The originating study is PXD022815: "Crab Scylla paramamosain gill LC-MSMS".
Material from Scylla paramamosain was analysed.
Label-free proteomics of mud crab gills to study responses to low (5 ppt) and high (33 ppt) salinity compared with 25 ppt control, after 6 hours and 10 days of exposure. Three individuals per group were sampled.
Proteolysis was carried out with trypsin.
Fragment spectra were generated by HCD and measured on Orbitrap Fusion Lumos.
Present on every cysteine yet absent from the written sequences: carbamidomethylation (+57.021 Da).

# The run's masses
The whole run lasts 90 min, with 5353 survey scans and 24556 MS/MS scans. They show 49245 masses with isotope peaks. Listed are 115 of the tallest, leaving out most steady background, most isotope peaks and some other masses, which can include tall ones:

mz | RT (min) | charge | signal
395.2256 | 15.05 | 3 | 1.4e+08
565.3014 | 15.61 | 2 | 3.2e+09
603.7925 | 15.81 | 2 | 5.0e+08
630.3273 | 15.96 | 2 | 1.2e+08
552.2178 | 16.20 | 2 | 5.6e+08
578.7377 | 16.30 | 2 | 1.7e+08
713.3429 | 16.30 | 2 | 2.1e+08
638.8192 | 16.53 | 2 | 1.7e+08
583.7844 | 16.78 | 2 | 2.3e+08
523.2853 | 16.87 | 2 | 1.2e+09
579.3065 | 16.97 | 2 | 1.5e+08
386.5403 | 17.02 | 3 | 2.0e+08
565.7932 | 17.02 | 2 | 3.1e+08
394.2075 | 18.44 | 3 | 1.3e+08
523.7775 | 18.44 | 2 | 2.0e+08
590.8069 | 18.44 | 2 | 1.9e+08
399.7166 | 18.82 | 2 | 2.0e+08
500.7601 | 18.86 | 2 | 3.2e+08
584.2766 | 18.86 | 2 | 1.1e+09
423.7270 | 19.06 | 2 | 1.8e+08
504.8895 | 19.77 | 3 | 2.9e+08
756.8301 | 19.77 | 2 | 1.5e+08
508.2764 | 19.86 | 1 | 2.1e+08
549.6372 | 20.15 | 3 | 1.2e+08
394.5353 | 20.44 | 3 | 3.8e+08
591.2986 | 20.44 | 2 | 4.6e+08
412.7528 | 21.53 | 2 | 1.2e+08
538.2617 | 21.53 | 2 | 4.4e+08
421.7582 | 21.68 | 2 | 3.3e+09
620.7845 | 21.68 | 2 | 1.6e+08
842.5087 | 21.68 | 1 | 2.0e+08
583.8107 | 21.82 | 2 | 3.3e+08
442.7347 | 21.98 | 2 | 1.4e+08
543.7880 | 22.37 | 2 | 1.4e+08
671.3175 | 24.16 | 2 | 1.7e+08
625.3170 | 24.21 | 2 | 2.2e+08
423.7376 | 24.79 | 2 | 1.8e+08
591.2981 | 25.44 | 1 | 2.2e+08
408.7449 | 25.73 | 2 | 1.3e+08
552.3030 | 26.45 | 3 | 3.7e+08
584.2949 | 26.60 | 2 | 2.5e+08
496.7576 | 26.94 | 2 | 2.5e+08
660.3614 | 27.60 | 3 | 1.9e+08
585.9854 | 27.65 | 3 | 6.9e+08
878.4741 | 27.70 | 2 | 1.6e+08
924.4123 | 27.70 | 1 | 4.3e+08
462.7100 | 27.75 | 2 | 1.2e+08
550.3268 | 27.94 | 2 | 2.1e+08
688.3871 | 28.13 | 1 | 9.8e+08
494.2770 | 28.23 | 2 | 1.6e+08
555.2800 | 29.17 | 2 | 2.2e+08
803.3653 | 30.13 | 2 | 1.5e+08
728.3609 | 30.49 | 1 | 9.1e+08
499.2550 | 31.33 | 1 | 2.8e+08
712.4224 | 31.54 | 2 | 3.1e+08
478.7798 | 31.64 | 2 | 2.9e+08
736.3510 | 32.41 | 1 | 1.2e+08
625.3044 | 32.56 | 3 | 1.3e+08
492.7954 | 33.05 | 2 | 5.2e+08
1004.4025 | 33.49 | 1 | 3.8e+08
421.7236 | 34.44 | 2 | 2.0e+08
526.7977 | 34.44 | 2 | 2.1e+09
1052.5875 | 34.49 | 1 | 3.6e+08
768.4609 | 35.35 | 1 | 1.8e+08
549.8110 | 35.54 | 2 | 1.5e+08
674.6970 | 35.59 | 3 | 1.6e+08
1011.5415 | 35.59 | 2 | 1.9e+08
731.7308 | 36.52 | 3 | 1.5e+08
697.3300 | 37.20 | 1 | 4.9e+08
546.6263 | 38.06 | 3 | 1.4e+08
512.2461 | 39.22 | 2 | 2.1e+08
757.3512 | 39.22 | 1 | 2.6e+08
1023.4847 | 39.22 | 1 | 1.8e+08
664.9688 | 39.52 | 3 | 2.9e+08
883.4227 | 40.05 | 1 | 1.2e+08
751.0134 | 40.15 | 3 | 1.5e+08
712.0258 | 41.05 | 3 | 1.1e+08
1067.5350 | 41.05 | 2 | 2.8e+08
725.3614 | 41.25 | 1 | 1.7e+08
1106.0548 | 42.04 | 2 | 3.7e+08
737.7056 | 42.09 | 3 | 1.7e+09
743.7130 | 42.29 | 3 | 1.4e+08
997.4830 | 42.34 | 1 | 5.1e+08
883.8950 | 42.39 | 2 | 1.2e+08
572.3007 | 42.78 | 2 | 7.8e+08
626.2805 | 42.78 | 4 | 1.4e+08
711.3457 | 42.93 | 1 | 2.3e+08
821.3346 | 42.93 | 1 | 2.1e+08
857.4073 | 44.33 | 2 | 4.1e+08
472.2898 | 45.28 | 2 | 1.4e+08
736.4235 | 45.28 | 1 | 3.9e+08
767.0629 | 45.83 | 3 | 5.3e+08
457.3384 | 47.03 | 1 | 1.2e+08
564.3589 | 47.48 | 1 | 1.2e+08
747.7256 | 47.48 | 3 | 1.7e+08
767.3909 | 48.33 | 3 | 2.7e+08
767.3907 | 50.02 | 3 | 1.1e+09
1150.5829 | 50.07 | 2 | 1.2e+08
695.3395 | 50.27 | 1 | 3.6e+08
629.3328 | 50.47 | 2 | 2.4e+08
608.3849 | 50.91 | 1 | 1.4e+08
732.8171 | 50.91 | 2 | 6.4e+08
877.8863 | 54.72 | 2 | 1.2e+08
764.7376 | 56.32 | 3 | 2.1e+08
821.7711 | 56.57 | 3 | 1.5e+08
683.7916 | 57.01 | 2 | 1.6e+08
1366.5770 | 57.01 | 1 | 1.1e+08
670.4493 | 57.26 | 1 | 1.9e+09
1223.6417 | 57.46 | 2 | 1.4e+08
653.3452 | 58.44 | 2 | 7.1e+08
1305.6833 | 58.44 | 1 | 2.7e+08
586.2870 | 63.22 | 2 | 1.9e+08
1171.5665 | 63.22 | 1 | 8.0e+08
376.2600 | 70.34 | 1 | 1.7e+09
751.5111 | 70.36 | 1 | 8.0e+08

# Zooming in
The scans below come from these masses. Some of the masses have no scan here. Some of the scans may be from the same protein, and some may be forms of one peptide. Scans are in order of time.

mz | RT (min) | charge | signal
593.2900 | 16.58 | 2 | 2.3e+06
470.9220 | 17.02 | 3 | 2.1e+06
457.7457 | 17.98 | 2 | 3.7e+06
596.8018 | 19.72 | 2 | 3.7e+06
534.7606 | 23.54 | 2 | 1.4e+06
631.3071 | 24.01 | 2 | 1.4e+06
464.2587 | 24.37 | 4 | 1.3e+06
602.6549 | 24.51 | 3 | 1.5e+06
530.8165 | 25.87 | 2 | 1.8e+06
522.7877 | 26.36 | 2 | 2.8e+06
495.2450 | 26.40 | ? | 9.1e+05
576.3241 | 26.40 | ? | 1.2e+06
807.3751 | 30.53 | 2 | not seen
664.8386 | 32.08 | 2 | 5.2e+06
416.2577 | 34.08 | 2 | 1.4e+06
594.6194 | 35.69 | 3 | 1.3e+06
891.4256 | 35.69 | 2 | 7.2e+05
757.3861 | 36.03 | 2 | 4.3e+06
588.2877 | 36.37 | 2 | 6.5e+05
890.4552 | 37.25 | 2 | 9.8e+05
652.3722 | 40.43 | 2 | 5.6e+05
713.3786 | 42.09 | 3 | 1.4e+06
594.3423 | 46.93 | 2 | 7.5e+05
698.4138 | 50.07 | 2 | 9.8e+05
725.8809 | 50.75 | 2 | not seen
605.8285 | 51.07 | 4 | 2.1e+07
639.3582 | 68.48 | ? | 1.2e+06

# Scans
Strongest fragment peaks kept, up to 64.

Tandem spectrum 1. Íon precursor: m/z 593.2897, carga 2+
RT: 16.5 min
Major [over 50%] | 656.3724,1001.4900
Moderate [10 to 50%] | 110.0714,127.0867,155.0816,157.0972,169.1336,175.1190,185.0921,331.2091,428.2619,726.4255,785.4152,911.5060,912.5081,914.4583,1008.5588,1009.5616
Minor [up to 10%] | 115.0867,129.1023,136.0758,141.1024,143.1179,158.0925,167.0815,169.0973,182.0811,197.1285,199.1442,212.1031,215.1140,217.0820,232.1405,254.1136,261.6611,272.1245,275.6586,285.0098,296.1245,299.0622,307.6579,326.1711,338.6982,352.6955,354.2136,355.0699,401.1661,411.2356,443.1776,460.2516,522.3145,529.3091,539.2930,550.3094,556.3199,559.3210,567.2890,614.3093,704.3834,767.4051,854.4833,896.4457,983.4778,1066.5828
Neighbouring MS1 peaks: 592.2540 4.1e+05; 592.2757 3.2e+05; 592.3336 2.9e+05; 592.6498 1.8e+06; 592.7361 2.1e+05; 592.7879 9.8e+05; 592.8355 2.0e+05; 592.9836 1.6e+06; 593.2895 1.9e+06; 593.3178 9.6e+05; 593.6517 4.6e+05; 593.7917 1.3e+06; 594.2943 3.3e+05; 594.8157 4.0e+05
Peptide call: SPSEEPVEVGR [99%]
Peak assignments: a2+ 157.0972, y1-NH3+ 158.0925, b2-H2O+ 167.0815, int PV-CO 169.1336, y1+ 175.1190, b2+ 185.0921, int PV 197.1285, y2-NH3+ 215.1140, int SE 217.0820, y2+ 232.1405, b3-H2O+ 254.1136, b3+ 272.1245, int EPV 326.1711, y3+ 331.2091, b4+ 401.1661, int PSEE 443.1776, y4+ 460.2516, y5+ 559.3210, y6+ 656.3724, y7-H2O+ 767.4051, y7+ 785.4152, y8-H2O+ 896.4457, y8+ 914.4583, y9-H2O+ 983.4778, y9+ 1001.4900

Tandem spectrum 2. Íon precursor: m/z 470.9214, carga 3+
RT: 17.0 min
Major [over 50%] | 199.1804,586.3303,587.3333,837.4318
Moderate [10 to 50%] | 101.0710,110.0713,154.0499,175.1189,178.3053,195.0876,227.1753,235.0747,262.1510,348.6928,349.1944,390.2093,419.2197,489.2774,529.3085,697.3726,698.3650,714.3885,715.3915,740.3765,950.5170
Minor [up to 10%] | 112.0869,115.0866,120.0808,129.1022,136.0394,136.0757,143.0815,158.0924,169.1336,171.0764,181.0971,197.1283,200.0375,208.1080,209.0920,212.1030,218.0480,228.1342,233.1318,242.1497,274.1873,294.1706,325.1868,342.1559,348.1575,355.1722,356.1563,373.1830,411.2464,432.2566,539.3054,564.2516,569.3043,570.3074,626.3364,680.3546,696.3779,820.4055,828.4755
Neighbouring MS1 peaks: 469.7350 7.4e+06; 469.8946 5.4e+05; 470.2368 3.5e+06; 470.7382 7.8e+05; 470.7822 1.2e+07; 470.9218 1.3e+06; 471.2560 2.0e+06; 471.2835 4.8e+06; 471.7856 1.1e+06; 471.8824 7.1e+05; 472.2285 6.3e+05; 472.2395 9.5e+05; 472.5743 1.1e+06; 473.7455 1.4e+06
Peptide call: IISM[+15.9949]LPNSQHVR [99%]
Peak assignments: imm(Q) 101.0710, imm(H) 110.0713, imm(R-NH3) 112.0869, y1-NH3+ 158.0924, y1+ 175.1189, a2+ 199.1804, b2+ 227.1753, y2+ 274.1873, int LPN 325.1868, int ISM[+15.9949] 348.1575, y3+ 411.2464, y7++ 419.2197, y4+ 539.3054, int PNSQH 564.2516, y5+ 626.3364, y6+ 740.3765, y7-NH3+ 820.4055, y7+ 837.4318, y8+ 950.5170

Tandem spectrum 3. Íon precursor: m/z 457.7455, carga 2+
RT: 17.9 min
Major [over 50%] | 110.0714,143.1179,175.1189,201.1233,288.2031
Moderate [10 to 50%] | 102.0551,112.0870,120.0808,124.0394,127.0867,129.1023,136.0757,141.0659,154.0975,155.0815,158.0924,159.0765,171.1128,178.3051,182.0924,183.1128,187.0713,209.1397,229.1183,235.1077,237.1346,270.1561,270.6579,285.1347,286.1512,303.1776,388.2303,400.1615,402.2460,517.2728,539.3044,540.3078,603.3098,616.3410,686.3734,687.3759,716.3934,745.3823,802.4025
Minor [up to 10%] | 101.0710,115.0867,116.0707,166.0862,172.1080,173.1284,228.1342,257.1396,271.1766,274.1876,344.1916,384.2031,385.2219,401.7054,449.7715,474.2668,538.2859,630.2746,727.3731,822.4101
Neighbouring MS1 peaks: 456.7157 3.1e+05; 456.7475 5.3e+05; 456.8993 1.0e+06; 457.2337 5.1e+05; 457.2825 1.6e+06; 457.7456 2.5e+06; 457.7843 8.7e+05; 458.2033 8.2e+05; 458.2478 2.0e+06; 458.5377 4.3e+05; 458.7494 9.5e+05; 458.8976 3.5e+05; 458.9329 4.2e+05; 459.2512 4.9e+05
Peptide call: IDFHVQR [98%]
Peak assignments: imm(Q) 101.0710, imm(H) 110.0714, imm(R-NH3) 112.0870, imm(F) 120.0808, y1-NH3+ 158.0924, y1+ 175.1189, a2+ 201.1233, b2+ 229.1183, y4++ 270.1561, y2-NH3+ 286.1512, y2+ 303.1776, int FHV 384.2031, y3-NH3+ 385.2219, int DFH 400.1615, y3+ 402.2460, y4+ 539.3044, y5+ 686.3734

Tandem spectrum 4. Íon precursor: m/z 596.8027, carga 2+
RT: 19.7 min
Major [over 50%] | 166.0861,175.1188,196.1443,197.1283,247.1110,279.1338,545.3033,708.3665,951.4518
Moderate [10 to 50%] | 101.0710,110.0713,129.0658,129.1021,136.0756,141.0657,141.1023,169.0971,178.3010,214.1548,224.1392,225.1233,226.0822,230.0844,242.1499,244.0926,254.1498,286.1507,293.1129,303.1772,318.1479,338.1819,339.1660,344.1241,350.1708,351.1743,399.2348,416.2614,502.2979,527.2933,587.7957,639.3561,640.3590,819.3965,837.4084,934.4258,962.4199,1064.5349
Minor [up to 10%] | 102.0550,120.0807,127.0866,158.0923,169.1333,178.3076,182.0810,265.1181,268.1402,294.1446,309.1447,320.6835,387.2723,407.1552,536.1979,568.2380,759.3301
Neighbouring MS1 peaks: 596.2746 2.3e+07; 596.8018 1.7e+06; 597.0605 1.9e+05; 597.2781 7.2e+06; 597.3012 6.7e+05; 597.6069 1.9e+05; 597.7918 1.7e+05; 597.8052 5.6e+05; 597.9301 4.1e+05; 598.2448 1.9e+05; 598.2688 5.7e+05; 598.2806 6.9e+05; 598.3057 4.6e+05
Peptide call: QLNEYEIQR [99%]
Peak assignments: a1+ 101.0710, imm(E) 102.0550, imm(Y) 136.0756, y1-NH3+ 158.0923, y1+ 175.1188, a2+ 214.1548, b2-H2O+ 224.1392, b2-NH3+ 225.1233, int NE-H2O 226.0822, b2+ 242.1499, int NE 244.0926, int EY-CO 265.1181, y2-NH3+ 286.1507, int EY 293.1129, y2+ 303.1772, b3-H2O+ 338.1819, b3-NH3+ 339.1660, y3-NH3+ 399.2348, int NEY 407.1552, y3+ 416.2614, y4-H2O+ 527.2933, int NEYE 536.1979, y4+ 545.3033, p-H2O++ 587.7957, y5+ 708.3665, b6-H2O+ 759.3301, y6-H2O+ 819.3965, y6+ 837.4084, y7-NH3+ 934.4258, y7+ 951.4518, y8+ 1064.5349

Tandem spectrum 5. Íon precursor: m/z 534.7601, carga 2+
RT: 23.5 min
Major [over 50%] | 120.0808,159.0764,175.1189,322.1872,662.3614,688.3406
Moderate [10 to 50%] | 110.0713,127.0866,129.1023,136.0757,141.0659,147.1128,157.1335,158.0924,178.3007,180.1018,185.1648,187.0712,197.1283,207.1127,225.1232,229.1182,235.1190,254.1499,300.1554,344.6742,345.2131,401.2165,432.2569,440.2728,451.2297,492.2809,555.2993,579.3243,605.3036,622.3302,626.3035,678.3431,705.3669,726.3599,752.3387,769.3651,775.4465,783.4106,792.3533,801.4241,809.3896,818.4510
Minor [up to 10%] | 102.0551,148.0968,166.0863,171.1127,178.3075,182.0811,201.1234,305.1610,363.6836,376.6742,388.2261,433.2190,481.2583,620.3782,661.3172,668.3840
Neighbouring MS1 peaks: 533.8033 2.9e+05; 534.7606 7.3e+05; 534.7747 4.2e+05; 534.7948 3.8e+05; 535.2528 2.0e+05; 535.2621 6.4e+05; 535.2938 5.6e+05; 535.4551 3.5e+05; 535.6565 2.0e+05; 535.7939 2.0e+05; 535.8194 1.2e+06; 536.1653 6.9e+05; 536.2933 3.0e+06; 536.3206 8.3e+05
Peptide call: DAIM[+15.9949]K[+43.0058]EFR [90%]
Peak assignments: imm(E) 102.0551, imm(F) 120.0808, y1-NH3+ 158.0924, a2+ 159.0764, y1+ 175.1189, b2+ 187.0712, b3+ 300.1554, y2-NH3+ 305.1610, y2+ 322.1872, y5-NH3++ 376.6742, y3-H2O+ 433.2190, y3+ 451.2297, y4-NH3+ 605.3036, y4+ 622.3302, y5-CH4SO+ 705.3669, y5-NH3+ 752.3387, y5+ 769.3651, y6-CH4SO+ 818.4510

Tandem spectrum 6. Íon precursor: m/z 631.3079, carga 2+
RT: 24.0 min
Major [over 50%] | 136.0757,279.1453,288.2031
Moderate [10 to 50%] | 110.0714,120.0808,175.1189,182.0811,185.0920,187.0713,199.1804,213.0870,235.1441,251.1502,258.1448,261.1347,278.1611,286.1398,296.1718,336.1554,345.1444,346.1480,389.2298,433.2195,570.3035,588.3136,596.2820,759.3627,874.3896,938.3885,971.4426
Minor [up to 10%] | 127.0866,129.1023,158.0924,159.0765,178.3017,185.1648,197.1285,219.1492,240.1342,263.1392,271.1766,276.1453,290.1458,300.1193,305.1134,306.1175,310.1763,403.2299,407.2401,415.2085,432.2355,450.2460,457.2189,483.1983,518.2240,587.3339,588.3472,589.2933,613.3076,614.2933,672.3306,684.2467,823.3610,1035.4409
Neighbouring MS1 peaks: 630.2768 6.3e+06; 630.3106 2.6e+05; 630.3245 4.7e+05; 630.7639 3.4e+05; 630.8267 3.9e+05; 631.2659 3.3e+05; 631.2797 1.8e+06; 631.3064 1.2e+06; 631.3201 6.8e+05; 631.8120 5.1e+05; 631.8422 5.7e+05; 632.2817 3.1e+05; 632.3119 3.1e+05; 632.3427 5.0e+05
Peptide call: LIPDSM[+15.9949]ADDIR [99%]
Peak assignments: y1-NH3+ 158.0924, y1+ 175.1189, a2+ 199.1804, y2-NH3+ 271.1766, y2+ 288.2031, int PDS 300.1193, y3+ 403.2299, y9++ 518.2240, y5+ 589.2933, y6-CH4SO+ 672.3306, y7-CH4SO+ 759.3627, y7+ 823.3610, y8-CH4SO+ 874.3896, y8+ 938.3885, y9-CH4SO+ 971.4426, y9+ 1035.4409

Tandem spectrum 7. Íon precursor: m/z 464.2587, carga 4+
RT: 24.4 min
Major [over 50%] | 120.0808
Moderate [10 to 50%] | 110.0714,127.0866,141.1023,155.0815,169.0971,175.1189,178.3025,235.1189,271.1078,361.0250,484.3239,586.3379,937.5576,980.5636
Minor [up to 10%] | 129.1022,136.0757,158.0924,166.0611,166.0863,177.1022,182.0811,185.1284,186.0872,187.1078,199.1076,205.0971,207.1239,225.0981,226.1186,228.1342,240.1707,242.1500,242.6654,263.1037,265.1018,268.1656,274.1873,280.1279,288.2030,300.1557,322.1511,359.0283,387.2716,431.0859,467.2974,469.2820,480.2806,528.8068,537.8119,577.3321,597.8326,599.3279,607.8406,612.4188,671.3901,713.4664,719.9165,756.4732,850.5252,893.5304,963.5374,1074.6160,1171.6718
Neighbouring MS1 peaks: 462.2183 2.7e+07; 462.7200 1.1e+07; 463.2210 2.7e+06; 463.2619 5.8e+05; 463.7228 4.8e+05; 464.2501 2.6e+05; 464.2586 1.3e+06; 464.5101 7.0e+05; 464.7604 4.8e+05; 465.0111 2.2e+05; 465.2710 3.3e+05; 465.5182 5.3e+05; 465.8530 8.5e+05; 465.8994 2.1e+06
Peptide call: none found

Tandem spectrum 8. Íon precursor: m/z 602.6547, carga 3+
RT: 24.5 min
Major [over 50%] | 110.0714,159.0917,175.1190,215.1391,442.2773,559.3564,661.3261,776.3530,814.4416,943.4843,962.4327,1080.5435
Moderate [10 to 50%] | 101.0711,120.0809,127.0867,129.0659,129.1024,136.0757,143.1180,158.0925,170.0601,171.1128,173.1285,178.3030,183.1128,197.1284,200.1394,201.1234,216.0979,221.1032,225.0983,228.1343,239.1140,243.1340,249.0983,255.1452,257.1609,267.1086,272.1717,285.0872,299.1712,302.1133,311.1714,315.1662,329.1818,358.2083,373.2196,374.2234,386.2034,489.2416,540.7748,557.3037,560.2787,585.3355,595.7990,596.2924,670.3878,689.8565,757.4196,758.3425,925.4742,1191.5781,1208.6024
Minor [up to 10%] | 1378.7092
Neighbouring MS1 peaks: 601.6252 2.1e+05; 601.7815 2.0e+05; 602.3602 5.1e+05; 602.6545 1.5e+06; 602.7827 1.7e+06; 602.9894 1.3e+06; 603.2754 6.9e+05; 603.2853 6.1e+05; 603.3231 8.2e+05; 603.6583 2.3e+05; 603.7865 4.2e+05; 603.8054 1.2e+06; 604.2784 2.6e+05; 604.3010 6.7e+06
Peptide call: LSQVAVQHEGSLDAVPR [99%]
Peak assignments: imm(Q) 101.0711, imm(H) 110.0714, int VA-CO 143.1180, y1-NH3+ 158.0925, int VA 171.1128, a2+ 173.1285, y1+ 175.1190, b2-H2O+ 183.1128, int VP 197.1284, int QV-CO 200.1394, b2+ 201.1234, int SQ 216.0979, int QV 228.1343, int HE-CO 239.1140, int HE-H2O 249.0983, y2-NH3+ 255.1452, int HE 267.1086, y2+ 272.1717, int QVA 299.1712, b3-H2O+ 311.1714, int SQV 315.1662, b3+ 329.1818, int SQVA 386.2034, y4+ 442.2773, y10++ 540.7748, y5+ 557.3037, b11-NH3++ 560.2787, y11-H2O++ 595.7990, y11-NH3++ 596.2924, y6+ 670.3878, y13++ 689.8565, y7+ 757.4196, y8+ 814.4416, y9-H2O+ 925.4742, y9+ 943.4843, y10+ 1080.5435, y11-NH3+ 1191.5781, y11+ 1208.6024, y13+ 1378.7092

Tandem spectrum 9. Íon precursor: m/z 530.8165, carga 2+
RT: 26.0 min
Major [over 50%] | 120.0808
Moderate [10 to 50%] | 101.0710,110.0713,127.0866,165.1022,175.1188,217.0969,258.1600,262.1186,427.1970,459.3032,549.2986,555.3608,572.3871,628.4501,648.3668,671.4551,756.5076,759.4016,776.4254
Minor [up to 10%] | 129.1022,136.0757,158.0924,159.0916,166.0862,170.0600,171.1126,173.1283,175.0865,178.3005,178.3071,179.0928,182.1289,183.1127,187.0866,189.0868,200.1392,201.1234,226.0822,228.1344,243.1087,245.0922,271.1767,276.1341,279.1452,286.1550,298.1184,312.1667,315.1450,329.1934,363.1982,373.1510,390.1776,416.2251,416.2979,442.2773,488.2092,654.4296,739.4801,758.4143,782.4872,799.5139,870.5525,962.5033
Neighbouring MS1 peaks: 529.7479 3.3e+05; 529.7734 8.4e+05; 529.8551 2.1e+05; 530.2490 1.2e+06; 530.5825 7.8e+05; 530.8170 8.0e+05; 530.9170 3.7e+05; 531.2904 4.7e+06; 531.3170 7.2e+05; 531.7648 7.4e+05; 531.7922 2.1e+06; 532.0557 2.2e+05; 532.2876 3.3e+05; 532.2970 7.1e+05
Peptide call: FNQVILK[+43.0058]R [90%]
Peak assignments: imm(Q) 101.0710, imm(F) 120.0808, y1-NH3+ 158.0924, y1+ 175.1188, b2-NH3+ 245.0922, b2+ 262.1186, y2-NH3+ 329.1934, b3-NH3+ 373.1510, b3+ 390.1776, y3-NH3+ 442.2773, y3+ 459.3032, y4-NH3+ 555.3608, y4+ 572.3871, y5-NH3+ 654.4296, y5+ 671.4551, y6-NH3+ 782.4872, y6+ 799.5139

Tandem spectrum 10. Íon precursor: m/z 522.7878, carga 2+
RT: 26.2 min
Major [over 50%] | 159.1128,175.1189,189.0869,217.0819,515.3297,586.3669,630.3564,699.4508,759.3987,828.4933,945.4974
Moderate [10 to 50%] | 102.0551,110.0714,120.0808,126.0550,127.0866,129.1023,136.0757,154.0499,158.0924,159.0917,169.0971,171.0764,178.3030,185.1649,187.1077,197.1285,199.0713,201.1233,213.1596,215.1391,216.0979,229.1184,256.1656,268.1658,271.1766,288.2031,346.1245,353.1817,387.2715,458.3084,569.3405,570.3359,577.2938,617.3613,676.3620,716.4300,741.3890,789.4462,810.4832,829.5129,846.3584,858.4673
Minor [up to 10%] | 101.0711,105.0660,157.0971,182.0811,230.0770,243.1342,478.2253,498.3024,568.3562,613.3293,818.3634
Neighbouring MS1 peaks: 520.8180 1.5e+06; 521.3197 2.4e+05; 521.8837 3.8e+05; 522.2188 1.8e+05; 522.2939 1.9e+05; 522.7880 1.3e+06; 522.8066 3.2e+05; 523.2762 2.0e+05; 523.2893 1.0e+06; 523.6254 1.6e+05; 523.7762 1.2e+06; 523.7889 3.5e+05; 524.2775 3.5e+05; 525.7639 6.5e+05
Peptide call: SEEIQAVLR [99%]
Peak assignments: imm(Q) 101.0711, imm(E) 102.0551, y1-NH3+ 158.0924, y1+ 175.1189, a2+ 189.0869, b2-H2O+ 199.0713, b2+ 217.0819, y2-NH3+ 271.1766, y2+ 288.2031, b3+ 346.1245, y3+ 387.2715, y4+ 458.3084, y5-NH3+ 569.3405, y5+ 586.3669, y6+ 699.4508, y7-H2O+ 810.4832, y7+ 828.4933

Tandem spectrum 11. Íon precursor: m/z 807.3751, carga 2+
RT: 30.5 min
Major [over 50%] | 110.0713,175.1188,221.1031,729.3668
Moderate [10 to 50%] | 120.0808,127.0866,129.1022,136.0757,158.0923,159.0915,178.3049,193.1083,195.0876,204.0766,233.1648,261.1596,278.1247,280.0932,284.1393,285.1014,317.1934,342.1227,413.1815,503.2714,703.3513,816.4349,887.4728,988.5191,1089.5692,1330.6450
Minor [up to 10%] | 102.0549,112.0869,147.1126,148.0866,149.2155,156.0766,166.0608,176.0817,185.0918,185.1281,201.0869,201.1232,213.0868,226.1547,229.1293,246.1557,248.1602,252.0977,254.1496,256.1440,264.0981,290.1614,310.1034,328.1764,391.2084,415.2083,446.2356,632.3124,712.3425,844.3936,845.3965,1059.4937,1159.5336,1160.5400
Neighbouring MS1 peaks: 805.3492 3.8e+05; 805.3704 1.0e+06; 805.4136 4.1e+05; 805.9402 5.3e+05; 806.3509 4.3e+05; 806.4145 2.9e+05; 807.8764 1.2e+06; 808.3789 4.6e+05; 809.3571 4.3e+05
Peptide call: M[+15.9949]HGLTVDDPWEAAR [99%]
Peak assignments: imm(E) 102.0549, imm(H) 110.0713, imm(R-NH3) 112.0869, y1-NH3+ 158.0923, imm(W) 159.0915, y1+ 175.1188, b2-CH4SO+ 221.1031, y2-NH3+ 229.1293, y2+ 246.1557, b3-CH4SO+ 278.1247, b2+ 285.1014, y3+ 317.1934, b3+ 342.1227, b4-CH4SO+ 391.2084, int PWE 413.1815, y4+ 446.2356, y5+ 632.3124, y6-NH3+ 712.3425, y6+ 729.3668, y7+ 844.3936, y10+ 1159.5336

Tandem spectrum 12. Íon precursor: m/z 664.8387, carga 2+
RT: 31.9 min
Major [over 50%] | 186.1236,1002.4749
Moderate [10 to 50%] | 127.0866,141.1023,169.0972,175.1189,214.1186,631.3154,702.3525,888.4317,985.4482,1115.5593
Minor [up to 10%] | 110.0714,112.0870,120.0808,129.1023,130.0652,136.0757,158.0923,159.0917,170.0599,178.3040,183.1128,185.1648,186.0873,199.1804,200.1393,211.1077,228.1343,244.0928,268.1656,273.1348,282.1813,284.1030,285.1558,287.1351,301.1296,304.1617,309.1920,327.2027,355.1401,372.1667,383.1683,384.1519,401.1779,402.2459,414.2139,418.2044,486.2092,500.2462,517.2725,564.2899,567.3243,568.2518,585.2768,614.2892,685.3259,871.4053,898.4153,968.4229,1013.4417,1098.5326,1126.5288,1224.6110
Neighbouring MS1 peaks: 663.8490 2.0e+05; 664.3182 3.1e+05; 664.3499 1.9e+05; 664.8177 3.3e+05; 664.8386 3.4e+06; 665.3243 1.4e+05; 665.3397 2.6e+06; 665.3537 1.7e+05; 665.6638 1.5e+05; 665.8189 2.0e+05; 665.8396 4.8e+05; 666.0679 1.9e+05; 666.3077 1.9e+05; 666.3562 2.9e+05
Peptide call: NVINWANVNER [99%]
Peak assignments: imm(R-NH3) 112.0870, y1-NH3+ 158.0923, imm(W) 159.0917, y1+ 175.1189, int AN 186.0873, a2+ 186.1236, int IN-CO 200.1393, b2+ 214.1186, int IN 228.1343, int NE 244.0928, int NW-CO 273.1348, int ANV 285.1558, y2-NH3+ 287.1351, int NW 301.1296, y2+ 304.1617, b3-H2O+ 309.1920, b3+ 327.2027, int NWA 372.1667, y3-NH3+ 401.1779, int INW 414.2139, y3+ 418.2044, int NWAN 486.2092, y4-NH3+ 500.2462, y4+ 517.2725, y5-NH3+ 614.2892, y5+ 631.3154, y6-NH3+ 685.3259, y6+ 702.3525, y7-NH3+ 871.4053, y7+ 888.4317, y8-NH3+ 985.4482, y8+ 1002.4749, y9-NH3+ 1098.5326, y9+ 1115.5593

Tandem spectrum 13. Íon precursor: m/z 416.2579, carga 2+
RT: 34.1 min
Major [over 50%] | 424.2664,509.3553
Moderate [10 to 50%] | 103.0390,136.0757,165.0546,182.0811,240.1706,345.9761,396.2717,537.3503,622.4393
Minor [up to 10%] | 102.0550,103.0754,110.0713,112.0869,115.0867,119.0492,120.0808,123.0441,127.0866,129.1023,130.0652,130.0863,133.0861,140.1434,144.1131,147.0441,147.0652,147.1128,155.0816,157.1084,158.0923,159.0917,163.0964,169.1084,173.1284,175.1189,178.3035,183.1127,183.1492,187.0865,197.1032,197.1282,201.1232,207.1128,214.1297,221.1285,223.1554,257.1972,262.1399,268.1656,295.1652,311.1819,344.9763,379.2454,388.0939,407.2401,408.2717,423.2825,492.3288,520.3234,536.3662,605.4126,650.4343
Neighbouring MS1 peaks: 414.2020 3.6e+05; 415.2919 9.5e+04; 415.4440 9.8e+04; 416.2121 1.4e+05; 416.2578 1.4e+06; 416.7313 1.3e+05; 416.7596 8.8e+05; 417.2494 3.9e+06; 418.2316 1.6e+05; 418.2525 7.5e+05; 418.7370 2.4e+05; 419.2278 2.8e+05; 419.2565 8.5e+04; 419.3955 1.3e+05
Peptide call: RGPLIIY [95%]
Peak assignments: imm(R-NH3) 112.0869, imm(Y) 136.0757, y1+ 182.0811, b2-NH3+ 197.1032, b2+ 214.1297, int GPL 268.1656, y2+ 295.1652, b3+ 311.1819, a4+ 396.2717, b4-NH3+ 407.2401, b4+ 424.2664, a5+ 509.3553, b5-NH3+ 520.3234, b5+ 537.3503, a6+ 622.4393, b6+ 650.4343

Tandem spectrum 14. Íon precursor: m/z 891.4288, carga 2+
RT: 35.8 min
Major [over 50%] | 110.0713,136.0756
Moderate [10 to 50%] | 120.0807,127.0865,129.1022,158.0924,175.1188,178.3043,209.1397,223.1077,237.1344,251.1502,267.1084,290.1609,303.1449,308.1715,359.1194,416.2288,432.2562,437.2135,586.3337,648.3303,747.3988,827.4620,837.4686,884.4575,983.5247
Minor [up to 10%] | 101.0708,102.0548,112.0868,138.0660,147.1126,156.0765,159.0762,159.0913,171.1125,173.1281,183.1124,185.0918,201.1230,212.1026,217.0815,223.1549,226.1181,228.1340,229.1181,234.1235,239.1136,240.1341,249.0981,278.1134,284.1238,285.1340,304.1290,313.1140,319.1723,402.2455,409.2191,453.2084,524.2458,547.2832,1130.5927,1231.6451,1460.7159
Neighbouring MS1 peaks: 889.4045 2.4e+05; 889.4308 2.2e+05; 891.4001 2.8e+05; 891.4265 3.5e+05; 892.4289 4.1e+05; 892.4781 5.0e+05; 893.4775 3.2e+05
Peptide call: ASYNDTFVHVTDLSGR [99%]
Peak assignments: imm(H) 110.0713, imm(R-NH3) 112.0868, imm(F) 120.0807, imm(Y) 136.0756, y1-NH3+ 158.0924, b2+ 159.0762, int VT-CO 173.1281, y1+ 175.1188, int VT-H2O 183.1124, int VT 201.1230, int VH-CO 209.1397, int DT 217.0815, int DL 229.1181, int VH 237.1344, int YN 278.1134, b3-H2O+ 304.1290, y3+ 319.1723, y4+ 432.2562, int HVTD 453.2084, y5+ 547.2832, y6+ 648.3303, y7+ 747.3988, y8+ 884.4575, y9+ 983.5247, y10+ 1130.5927, y11+ 1231.6451, y13+ 1460.7159

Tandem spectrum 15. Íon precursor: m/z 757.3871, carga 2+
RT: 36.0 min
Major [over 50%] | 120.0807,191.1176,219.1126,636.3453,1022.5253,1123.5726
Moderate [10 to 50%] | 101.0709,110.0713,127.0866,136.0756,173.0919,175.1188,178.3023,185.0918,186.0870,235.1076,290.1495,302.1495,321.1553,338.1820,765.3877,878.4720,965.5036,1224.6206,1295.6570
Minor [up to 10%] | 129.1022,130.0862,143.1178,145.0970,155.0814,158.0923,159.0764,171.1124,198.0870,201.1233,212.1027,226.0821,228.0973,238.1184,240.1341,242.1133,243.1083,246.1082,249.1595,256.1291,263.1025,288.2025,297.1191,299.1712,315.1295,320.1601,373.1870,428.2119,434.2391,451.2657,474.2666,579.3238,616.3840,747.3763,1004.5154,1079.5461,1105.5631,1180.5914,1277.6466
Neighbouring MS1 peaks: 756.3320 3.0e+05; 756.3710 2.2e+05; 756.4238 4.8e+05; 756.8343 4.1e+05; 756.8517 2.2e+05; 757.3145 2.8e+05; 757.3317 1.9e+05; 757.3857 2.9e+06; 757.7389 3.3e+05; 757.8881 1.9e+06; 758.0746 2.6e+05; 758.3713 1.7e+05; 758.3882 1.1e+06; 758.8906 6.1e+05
Peptide call: AFATTGSLEGQLYR [99%]
Peak assignments: imm(Q) 101.0709, imm(F) 120.0807, imm(Y) 136.0756, int AT-CO 145.0970, int AT-H2O 155.0814, y1-NH3+ 158.0923, int TG 159.0764, int AT 173.0919, y1+ 175.1188, int GQ 186.0870, a2+ 191.1176, int SL 201.1233, b2+ 219.1126, int TGS-H2O 228.0973, int TGS 246.1082, b3+ 290.1495, int EGQ-H2O 297.1191, int GQL 299.1712, int FAT-H2O 302.1495, int EGQ 315.1295, int FAT 320.1601, y2-NH3+ 321.1553, y2+ 338.1820, b4-H2O+ 373.1870, int LEGQ 428.2119, y3-NH3+ 434.2391, y3+ 451.2657, y4+ 579.3238, y5+ 636.3453, y6-H2O+ 747.3763, y6+ 765.3877, y7+ 878.4720, y8+ 965.5036, y9-H2O+ 1004.5154, y9+ 1022.5253, y10-H2O+ 1105.5631, y10+ 1123.5726, y11+ 1224.6206, y12-H2O+ 1277.6466, y12+ 1295.6570

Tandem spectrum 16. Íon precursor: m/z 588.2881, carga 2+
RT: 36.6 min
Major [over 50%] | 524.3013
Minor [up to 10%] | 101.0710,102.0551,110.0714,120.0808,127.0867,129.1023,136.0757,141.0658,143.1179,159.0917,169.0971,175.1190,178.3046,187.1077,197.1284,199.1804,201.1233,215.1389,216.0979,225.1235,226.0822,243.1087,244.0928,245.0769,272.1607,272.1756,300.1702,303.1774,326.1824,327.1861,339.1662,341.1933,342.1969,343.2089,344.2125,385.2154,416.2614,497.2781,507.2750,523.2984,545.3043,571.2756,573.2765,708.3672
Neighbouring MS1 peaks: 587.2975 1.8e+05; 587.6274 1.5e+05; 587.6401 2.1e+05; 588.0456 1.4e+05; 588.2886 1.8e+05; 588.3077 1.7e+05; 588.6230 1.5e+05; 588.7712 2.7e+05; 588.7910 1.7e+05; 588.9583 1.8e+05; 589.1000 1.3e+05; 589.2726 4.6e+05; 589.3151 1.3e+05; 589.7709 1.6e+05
Relative to scan 4, the neutral mass is about 17.03 Da lighter. Shared peaks include scan 4's y1+, y2+, y3+, y4+ and y5+. Moved by the same mass: that scan's b2+ to 225.1235.
Peptide call: [-17.0265]-QLNEYEIQR [90%]
Peak assignments: imm(Q) 101.0710, imm(E) 102.0551, imm(Y) 136.0757, y1+ 175.1190, a2+ 197.1284, b2+ 225.1235, y2+ 303.1774, b3+ 339.1662, y3+ 416.2614, y4+ 545.3043, y5+ 708.3672

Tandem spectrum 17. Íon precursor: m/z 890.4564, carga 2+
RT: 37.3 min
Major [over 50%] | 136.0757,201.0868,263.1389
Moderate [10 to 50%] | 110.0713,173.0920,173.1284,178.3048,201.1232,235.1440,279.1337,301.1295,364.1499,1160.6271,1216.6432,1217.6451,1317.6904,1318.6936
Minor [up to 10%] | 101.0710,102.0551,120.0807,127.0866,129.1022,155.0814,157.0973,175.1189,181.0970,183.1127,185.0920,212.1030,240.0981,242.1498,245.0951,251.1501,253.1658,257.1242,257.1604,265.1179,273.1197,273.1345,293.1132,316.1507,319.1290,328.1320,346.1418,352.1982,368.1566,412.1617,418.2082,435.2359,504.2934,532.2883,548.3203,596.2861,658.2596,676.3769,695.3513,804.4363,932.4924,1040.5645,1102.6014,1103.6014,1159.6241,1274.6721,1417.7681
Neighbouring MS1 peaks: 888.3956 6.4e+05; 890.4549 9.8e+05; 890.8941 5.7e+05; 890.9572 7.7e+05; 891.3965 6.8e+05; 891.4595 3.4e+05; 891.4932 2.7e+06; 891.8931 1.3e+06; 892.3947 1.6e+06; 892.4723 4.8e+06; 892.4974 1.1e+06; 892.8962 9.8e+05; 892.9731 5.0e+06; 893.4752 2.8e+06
Peptide call: AEYVTGGGLQQQLRPY [99%]
Peak assignments: imm(Q) 101.0710, imm(E) 102.0551, imm(Y) 136.0757, a2+ 173.0920, b2+ 201.0868, int TGGG 273.1197, y2+ 279.1337, b3-H2O+ 346.1418, b3+ 364.1499, y3-NH3+ 418.2082, y3+ 435.2359, y4+ 548.3203, y5+ 676.3769, y6+ 804.4363, y7+ 932.4924, y9+ 1102.6014, y9+ isotope 1103.6014, y10+ 1159.6241, y11+ 1216.6432, y11+ isotope 1217.6451, y12+ 1317.6904

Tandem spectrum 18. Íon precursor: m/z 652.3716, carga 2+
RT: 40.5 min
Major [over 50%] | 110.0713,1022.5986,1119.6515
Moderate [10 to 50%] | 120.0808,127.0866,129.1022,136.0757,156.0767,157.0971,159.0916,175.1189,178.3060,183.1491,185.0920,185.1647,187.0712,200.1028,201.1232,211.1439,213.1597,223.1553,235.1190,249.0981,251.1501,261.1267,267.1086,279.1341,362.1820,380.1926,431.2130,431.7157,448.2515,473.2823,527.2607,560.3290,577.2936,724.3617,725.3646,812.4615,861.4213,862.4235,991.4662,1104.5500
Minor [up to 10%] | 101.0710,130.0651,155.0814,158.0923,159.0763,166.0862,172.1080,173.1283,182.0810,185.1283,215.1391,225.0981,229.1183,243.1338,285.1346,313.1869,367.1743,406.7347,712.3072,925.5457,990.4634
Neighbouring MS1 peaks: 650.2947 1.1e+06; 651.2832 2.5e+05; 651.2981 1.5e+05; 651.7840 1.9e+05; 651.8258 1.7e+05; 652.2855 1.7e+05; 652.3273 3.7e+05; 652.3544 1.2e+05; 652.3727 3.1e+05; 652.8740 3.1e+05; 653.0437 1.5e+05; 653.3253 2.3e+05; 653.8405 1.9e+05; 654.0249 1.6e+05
Peptide call: SPPPLPLEGGLAR [99%]
Peak assignments: a2+ 157.0971, y1-NH3+ 158.0923, y1+ 175.1189, b2+ 185.0920, y8++ 406.7347, y5+ 473.2823, y11++ 560.3290, y8+ 812.4615, y9+ 925.5457, y10+ 1022.5986, y11+ 1119.6515

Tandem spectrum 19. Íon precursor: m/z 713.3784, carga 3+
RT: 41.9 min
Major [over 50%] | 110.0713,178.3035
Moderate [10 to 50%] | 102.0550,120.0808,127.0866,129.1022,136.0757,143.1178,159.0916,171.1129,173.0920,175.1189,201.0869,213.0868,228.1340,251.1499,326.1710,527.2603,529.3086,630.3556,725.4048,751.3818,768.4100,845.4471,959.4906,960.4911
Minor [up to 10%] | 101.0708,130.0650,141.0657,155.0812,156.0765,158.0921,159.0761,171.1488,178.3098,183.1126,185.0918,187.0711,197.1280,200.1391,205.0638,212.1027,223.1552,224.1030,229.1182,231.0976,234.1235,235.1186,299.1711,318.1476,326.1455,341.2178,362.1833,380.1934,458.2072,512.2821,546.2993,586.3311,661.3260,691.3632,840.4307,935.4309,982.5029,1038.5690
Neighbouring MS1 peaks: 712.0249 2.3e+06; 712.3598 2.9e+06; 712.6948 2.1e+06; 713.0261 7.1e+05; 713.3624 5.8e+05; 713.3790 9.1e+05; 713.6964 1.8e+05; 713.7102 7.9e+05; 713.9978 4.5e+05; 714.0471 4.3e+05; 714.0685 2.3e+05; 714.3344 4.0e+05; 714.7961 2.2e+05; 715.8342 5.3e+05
Peptide call: not identified

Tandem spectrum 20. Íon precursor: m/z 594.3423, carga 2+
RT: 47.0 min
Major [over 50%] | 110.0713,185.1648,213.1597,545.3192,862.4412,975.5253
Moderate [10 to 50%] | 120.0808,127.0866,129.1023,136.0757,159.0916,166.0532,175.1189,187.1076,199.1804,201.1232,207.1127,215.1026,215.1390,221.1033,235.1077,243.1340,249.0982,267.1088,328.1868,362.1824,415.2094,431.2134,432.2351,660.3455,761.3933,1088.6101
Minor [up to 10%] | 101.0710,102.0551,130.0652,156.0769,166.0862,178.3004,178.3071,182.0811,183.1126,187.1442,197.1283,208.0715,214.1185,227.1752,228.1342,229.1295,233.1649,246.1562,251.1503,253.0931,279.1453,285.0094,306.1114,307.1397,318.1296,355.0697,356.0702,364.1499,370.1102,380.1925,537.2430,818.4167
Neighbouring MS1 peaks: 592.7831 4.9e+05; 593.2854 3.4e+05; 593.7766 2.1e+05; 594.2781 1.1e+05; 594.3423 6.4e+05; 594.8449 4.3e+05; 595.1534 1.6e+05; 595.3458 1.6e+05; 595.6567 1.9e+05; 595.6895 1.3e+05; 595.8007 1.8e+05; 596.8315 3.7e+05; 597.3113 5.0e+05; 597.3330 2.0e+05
Peptide call: VLITTDIWAR [99%]
Peak assignments: imm(W) 159.0916, y1+ 175.1189, a2+ 185.1648, int IT-CO 187.1442, int IT-H2O 197.1283, int LI-CO 199.1804, b2+ 213.1597, int IT 215.1390, int LI 227.1752, y2-NH3+ 229.1295, y2+ 246.1562, int TTD 318.1296, y3-NH3+ 415.2094, int ITTD 431.2134, y3+ 432.2351, y4+ 545.3192, y5+ 660.3455, y6+ 761.3933, y7+ 862.4412, y8+ 975.5253, y9+ 1088.6101

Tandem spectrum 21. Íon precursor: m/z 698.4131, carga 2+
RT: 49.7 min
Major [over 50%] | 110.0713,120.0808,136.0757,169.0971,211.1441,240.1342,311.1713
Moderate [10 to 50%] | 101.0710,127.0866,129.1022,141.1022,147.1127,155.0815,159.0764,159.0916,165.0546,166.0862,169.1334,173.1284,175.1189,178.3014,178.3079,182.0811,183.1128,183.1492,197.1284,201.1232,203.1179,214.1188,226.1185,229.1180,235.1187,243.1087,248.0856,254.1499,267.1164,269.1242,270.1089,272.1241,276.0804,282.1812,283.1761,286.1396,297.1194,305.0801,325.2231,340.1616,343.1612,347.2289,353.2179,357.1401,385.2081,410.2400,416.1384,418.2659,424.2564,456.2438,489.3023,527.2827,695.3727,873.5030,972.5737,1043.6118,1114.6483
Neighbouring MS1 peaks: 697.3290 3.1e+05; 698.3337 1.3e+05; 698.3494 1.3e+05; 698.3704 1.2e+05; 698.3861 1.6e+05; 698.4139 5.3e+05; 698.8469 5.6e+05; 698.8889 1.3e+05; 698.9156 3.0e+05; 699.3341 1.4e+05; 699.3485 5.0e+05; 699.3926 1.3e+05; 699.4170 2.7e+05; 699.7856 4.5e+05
Peptide call: LPAAAVGDIVAATVK [99%]
Peak assignments: y1-H2O+ 129.1022, y1+ 147.1127, a2+ 183.1492, b2+ 211.1441, int AAA 214.1188, int PAA 240.1342, int VGD 272.1241, b3+ 282.1812, int GDI 286.1396, int PAAA 311.1713, a4+ 325.2231, int AVGD 343.1612, y3+ 347.2289, b4+ 353.2179, int VGDI 385.2081, int PAAAV 410.2400, y4+ 418.2659, b5+ 424.2564, y5+ 489.3023, b8+ 695.3727, y9+ 873.5030, y10+ 972.5737, y11+ 1043.6118, y12+ 1114.6483

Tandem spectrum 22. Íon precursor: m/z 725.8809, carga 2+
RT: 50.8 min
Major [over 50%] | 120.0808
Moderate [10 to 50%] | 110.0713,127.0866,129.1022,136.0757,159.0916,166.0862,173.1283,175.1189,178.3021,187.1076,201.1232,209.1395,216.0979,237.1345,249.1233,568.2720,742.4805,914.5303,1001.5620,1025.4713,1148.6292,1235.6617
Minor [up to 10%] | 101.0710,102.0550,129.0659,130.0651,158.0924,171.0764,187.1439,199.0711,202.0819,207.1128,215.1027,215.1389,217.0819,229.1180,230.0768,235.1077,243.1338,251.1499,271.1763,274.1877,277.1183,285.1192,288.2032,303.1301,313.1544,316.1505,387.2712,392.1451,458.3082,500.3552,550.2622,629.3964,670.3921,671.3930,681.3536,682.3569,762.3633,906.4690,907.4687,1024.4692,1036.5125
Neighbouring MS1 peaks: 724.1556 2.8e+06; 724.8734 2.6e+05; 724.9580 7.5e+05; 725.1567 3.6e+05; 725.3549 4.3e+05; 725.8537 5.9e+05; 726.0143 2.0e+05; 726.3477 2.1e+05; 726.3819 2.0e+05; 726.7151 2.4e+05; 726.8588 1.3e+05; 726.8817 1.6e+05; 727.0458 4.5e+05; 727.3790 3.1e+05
Peptide call: TNSFSGDLELVIR [99%]
Peak assignments: imm(E) 102.0550, imm(F) 120.0808, y1-NH3+ 158.0924, y1+ 175.1189, b2-NH3+ 199.0711, int DL-CO 201.1232, int NS 202.0819, int SF-CO 207.1128, int LE-CO 215.1389, b2+ 216.0979, int DL 229.1180, int SF 235.1077, int LE 243.1338, y2-NH3+ 271.1763, b3-H2O+ 285.1192, y2+ 288.2032, b3+ 303.1301, y3+ 387.2712, y4+ 500.3552, y5+ 629.3964, y6+ 742.4805, y8+ 914.5303, y9+ 1001.5620, y10+ 1148.6292, y11+ 1235.6617

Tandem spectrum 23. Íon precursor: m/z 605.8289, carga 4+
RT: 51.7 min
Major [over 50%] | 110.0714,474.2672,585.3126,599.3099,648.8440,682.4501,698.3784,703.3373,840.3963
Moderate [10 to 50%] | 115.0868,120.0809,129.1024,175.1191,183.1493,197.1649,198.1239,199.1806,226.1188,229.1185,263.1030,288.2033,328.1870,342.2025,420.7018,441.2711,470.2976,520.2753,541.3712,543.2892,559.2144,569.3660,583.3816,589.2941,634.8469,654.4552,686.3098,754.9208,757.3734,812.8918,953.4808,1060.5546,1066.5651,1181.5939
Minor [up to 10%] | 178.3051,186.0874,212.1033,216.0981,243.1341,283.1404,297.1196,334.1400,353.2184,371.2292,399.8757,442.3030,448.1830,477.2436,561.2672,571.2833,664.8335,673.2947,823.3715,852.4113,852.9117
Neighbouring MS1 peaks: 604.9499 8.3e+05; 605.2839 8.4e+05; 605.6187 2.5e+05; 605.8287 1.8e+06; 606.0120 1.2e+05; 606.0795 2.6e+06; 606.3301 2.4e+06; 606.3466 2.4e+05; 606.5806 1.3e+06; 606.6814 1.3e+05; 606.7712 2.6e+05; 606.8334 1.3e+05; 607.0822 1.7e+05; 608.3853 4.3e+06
Peptide call: none found

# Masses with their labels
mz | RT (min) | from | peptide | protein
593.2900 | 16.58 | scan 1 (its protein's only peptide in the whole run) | SPSEEPVEVGR | Cyclic nucleotide-binding domain-containing protein (A0AAW0UDY9) (rests on one peptide)
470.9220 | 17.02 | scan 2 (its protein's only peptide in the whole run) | IISM[+15.9949]LPNSQHVR | 3-hydroxyisobutyrate dehydrogenase (A0AAW0UT38) (rests on one peptide)
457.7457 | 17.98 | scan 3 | IDFHVQR | Rho GDP-dissociation inhibitor 3 (A0AAW0V6U8)
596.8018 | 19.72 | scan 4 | QLNEYEIQR | RRM domain-containing protein (A0AAW0UPR3)
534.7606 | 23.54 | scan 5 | DAIM[+15.9949]K[+43.0058]EFR | RNA helicase (A0AAW0TVV4)
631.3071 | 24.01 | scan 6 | LIPDSM[+15.9949]ADDIR | 40S ribosomal protein S3a (D2DT31)
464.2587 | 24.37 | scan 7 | not assigned | -
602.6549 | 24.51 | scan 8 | LSQVAVQHEGSLDAVPR | glutathione transferase (A0AAW0SL11)
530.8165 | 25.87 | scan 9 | FNQVILK[+43.0058]R | Large ribosomal subunit protein eL18 (A0AAW0UBG5)
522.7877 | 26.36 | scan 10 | SEEIQAVLR | Large ribosomal subunit protein uL4 C-terminal domain-containing protein (A0AAW0UD84)
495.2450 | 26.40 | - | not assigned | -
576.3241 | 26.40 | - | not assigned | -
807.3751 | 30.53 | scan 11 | M[+15.9949]HGLTVDDPWEAAR | glutathione transferase (A0AAW0SL11)
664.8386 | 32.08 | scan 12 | NVINWANVNER | superoxide dismutase (D2KHX0)
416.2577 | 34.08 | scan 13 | RGPLIIY | Large ribosomal subunit protein uL4 C-terminal domain-containing protein (A0AAW0UD84)
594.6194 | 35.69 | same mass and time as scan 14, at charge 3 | ASYNDTFVHVTDLSGR | 40S ribosomal protein S14 (A0AAW0SJN3)
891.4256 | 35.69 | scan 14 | ASYNDTFVHVTDLSGR | 40S ribosomal protein S14 (A0AAW0SJN3)
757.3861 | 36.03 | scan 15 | AFATTGSLEGQLYR | Cathepsin L1-like (A0AAW0T869)
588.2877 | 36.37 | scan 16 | [-17.0265]-QLNEYEIQR | RRM domain-containing protein (A0AAW0UPR3)
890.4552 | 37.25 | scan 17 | AEYVTGGGLQQQLRPY | Uncharacterized protein (A0AAW0UY49)
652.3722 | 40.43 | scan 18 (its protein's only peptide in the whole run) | SPPPLPLEGGLAR | Strictosidine synthase conserved region domain-containing protein (A0AAW0SIE4) (rests on one peptide)
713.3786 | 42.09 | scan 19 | not assigned | -
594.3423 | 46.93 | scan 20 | VLITTDIWAR | RNA helicase (A0AAW0TVV4)
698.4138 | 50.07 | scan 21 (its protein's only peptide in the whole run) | LPAAAVGDIVAATVK | Large ribosomal subunit protein uL14 (A0AAW0T914) (rests on one peptide)
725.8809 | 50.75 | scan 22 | TNSFSGDLELVIR | aldehyde dehydrogenase (NAD(+)) (A0AAW0SVM7)
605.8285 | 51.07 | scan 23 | not assigned | -
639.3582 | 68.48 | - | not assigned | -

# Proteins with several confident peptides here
- Scans 5 and 20: 2 peptides of RNA helicase (O3P69_017463, A0AAW0TVV4). These scans cover residues 291-298 and 304-313 of its 385 residues.
- Scans 8 and 11: 2 peptides of glutathione transferase (O3P69_008635, A0AAW0SL11). These scans cover residues 90-103 and 178-194 of its 356 residues.
- Scans 10 and 13: 2 peptides of Large ribosomal subunit protein uL4 C-terminal domain-containing protein (O3P69_004370, A0AAW0UD84). These scans cover residues 162-168 and 252-260 of its 319 residues.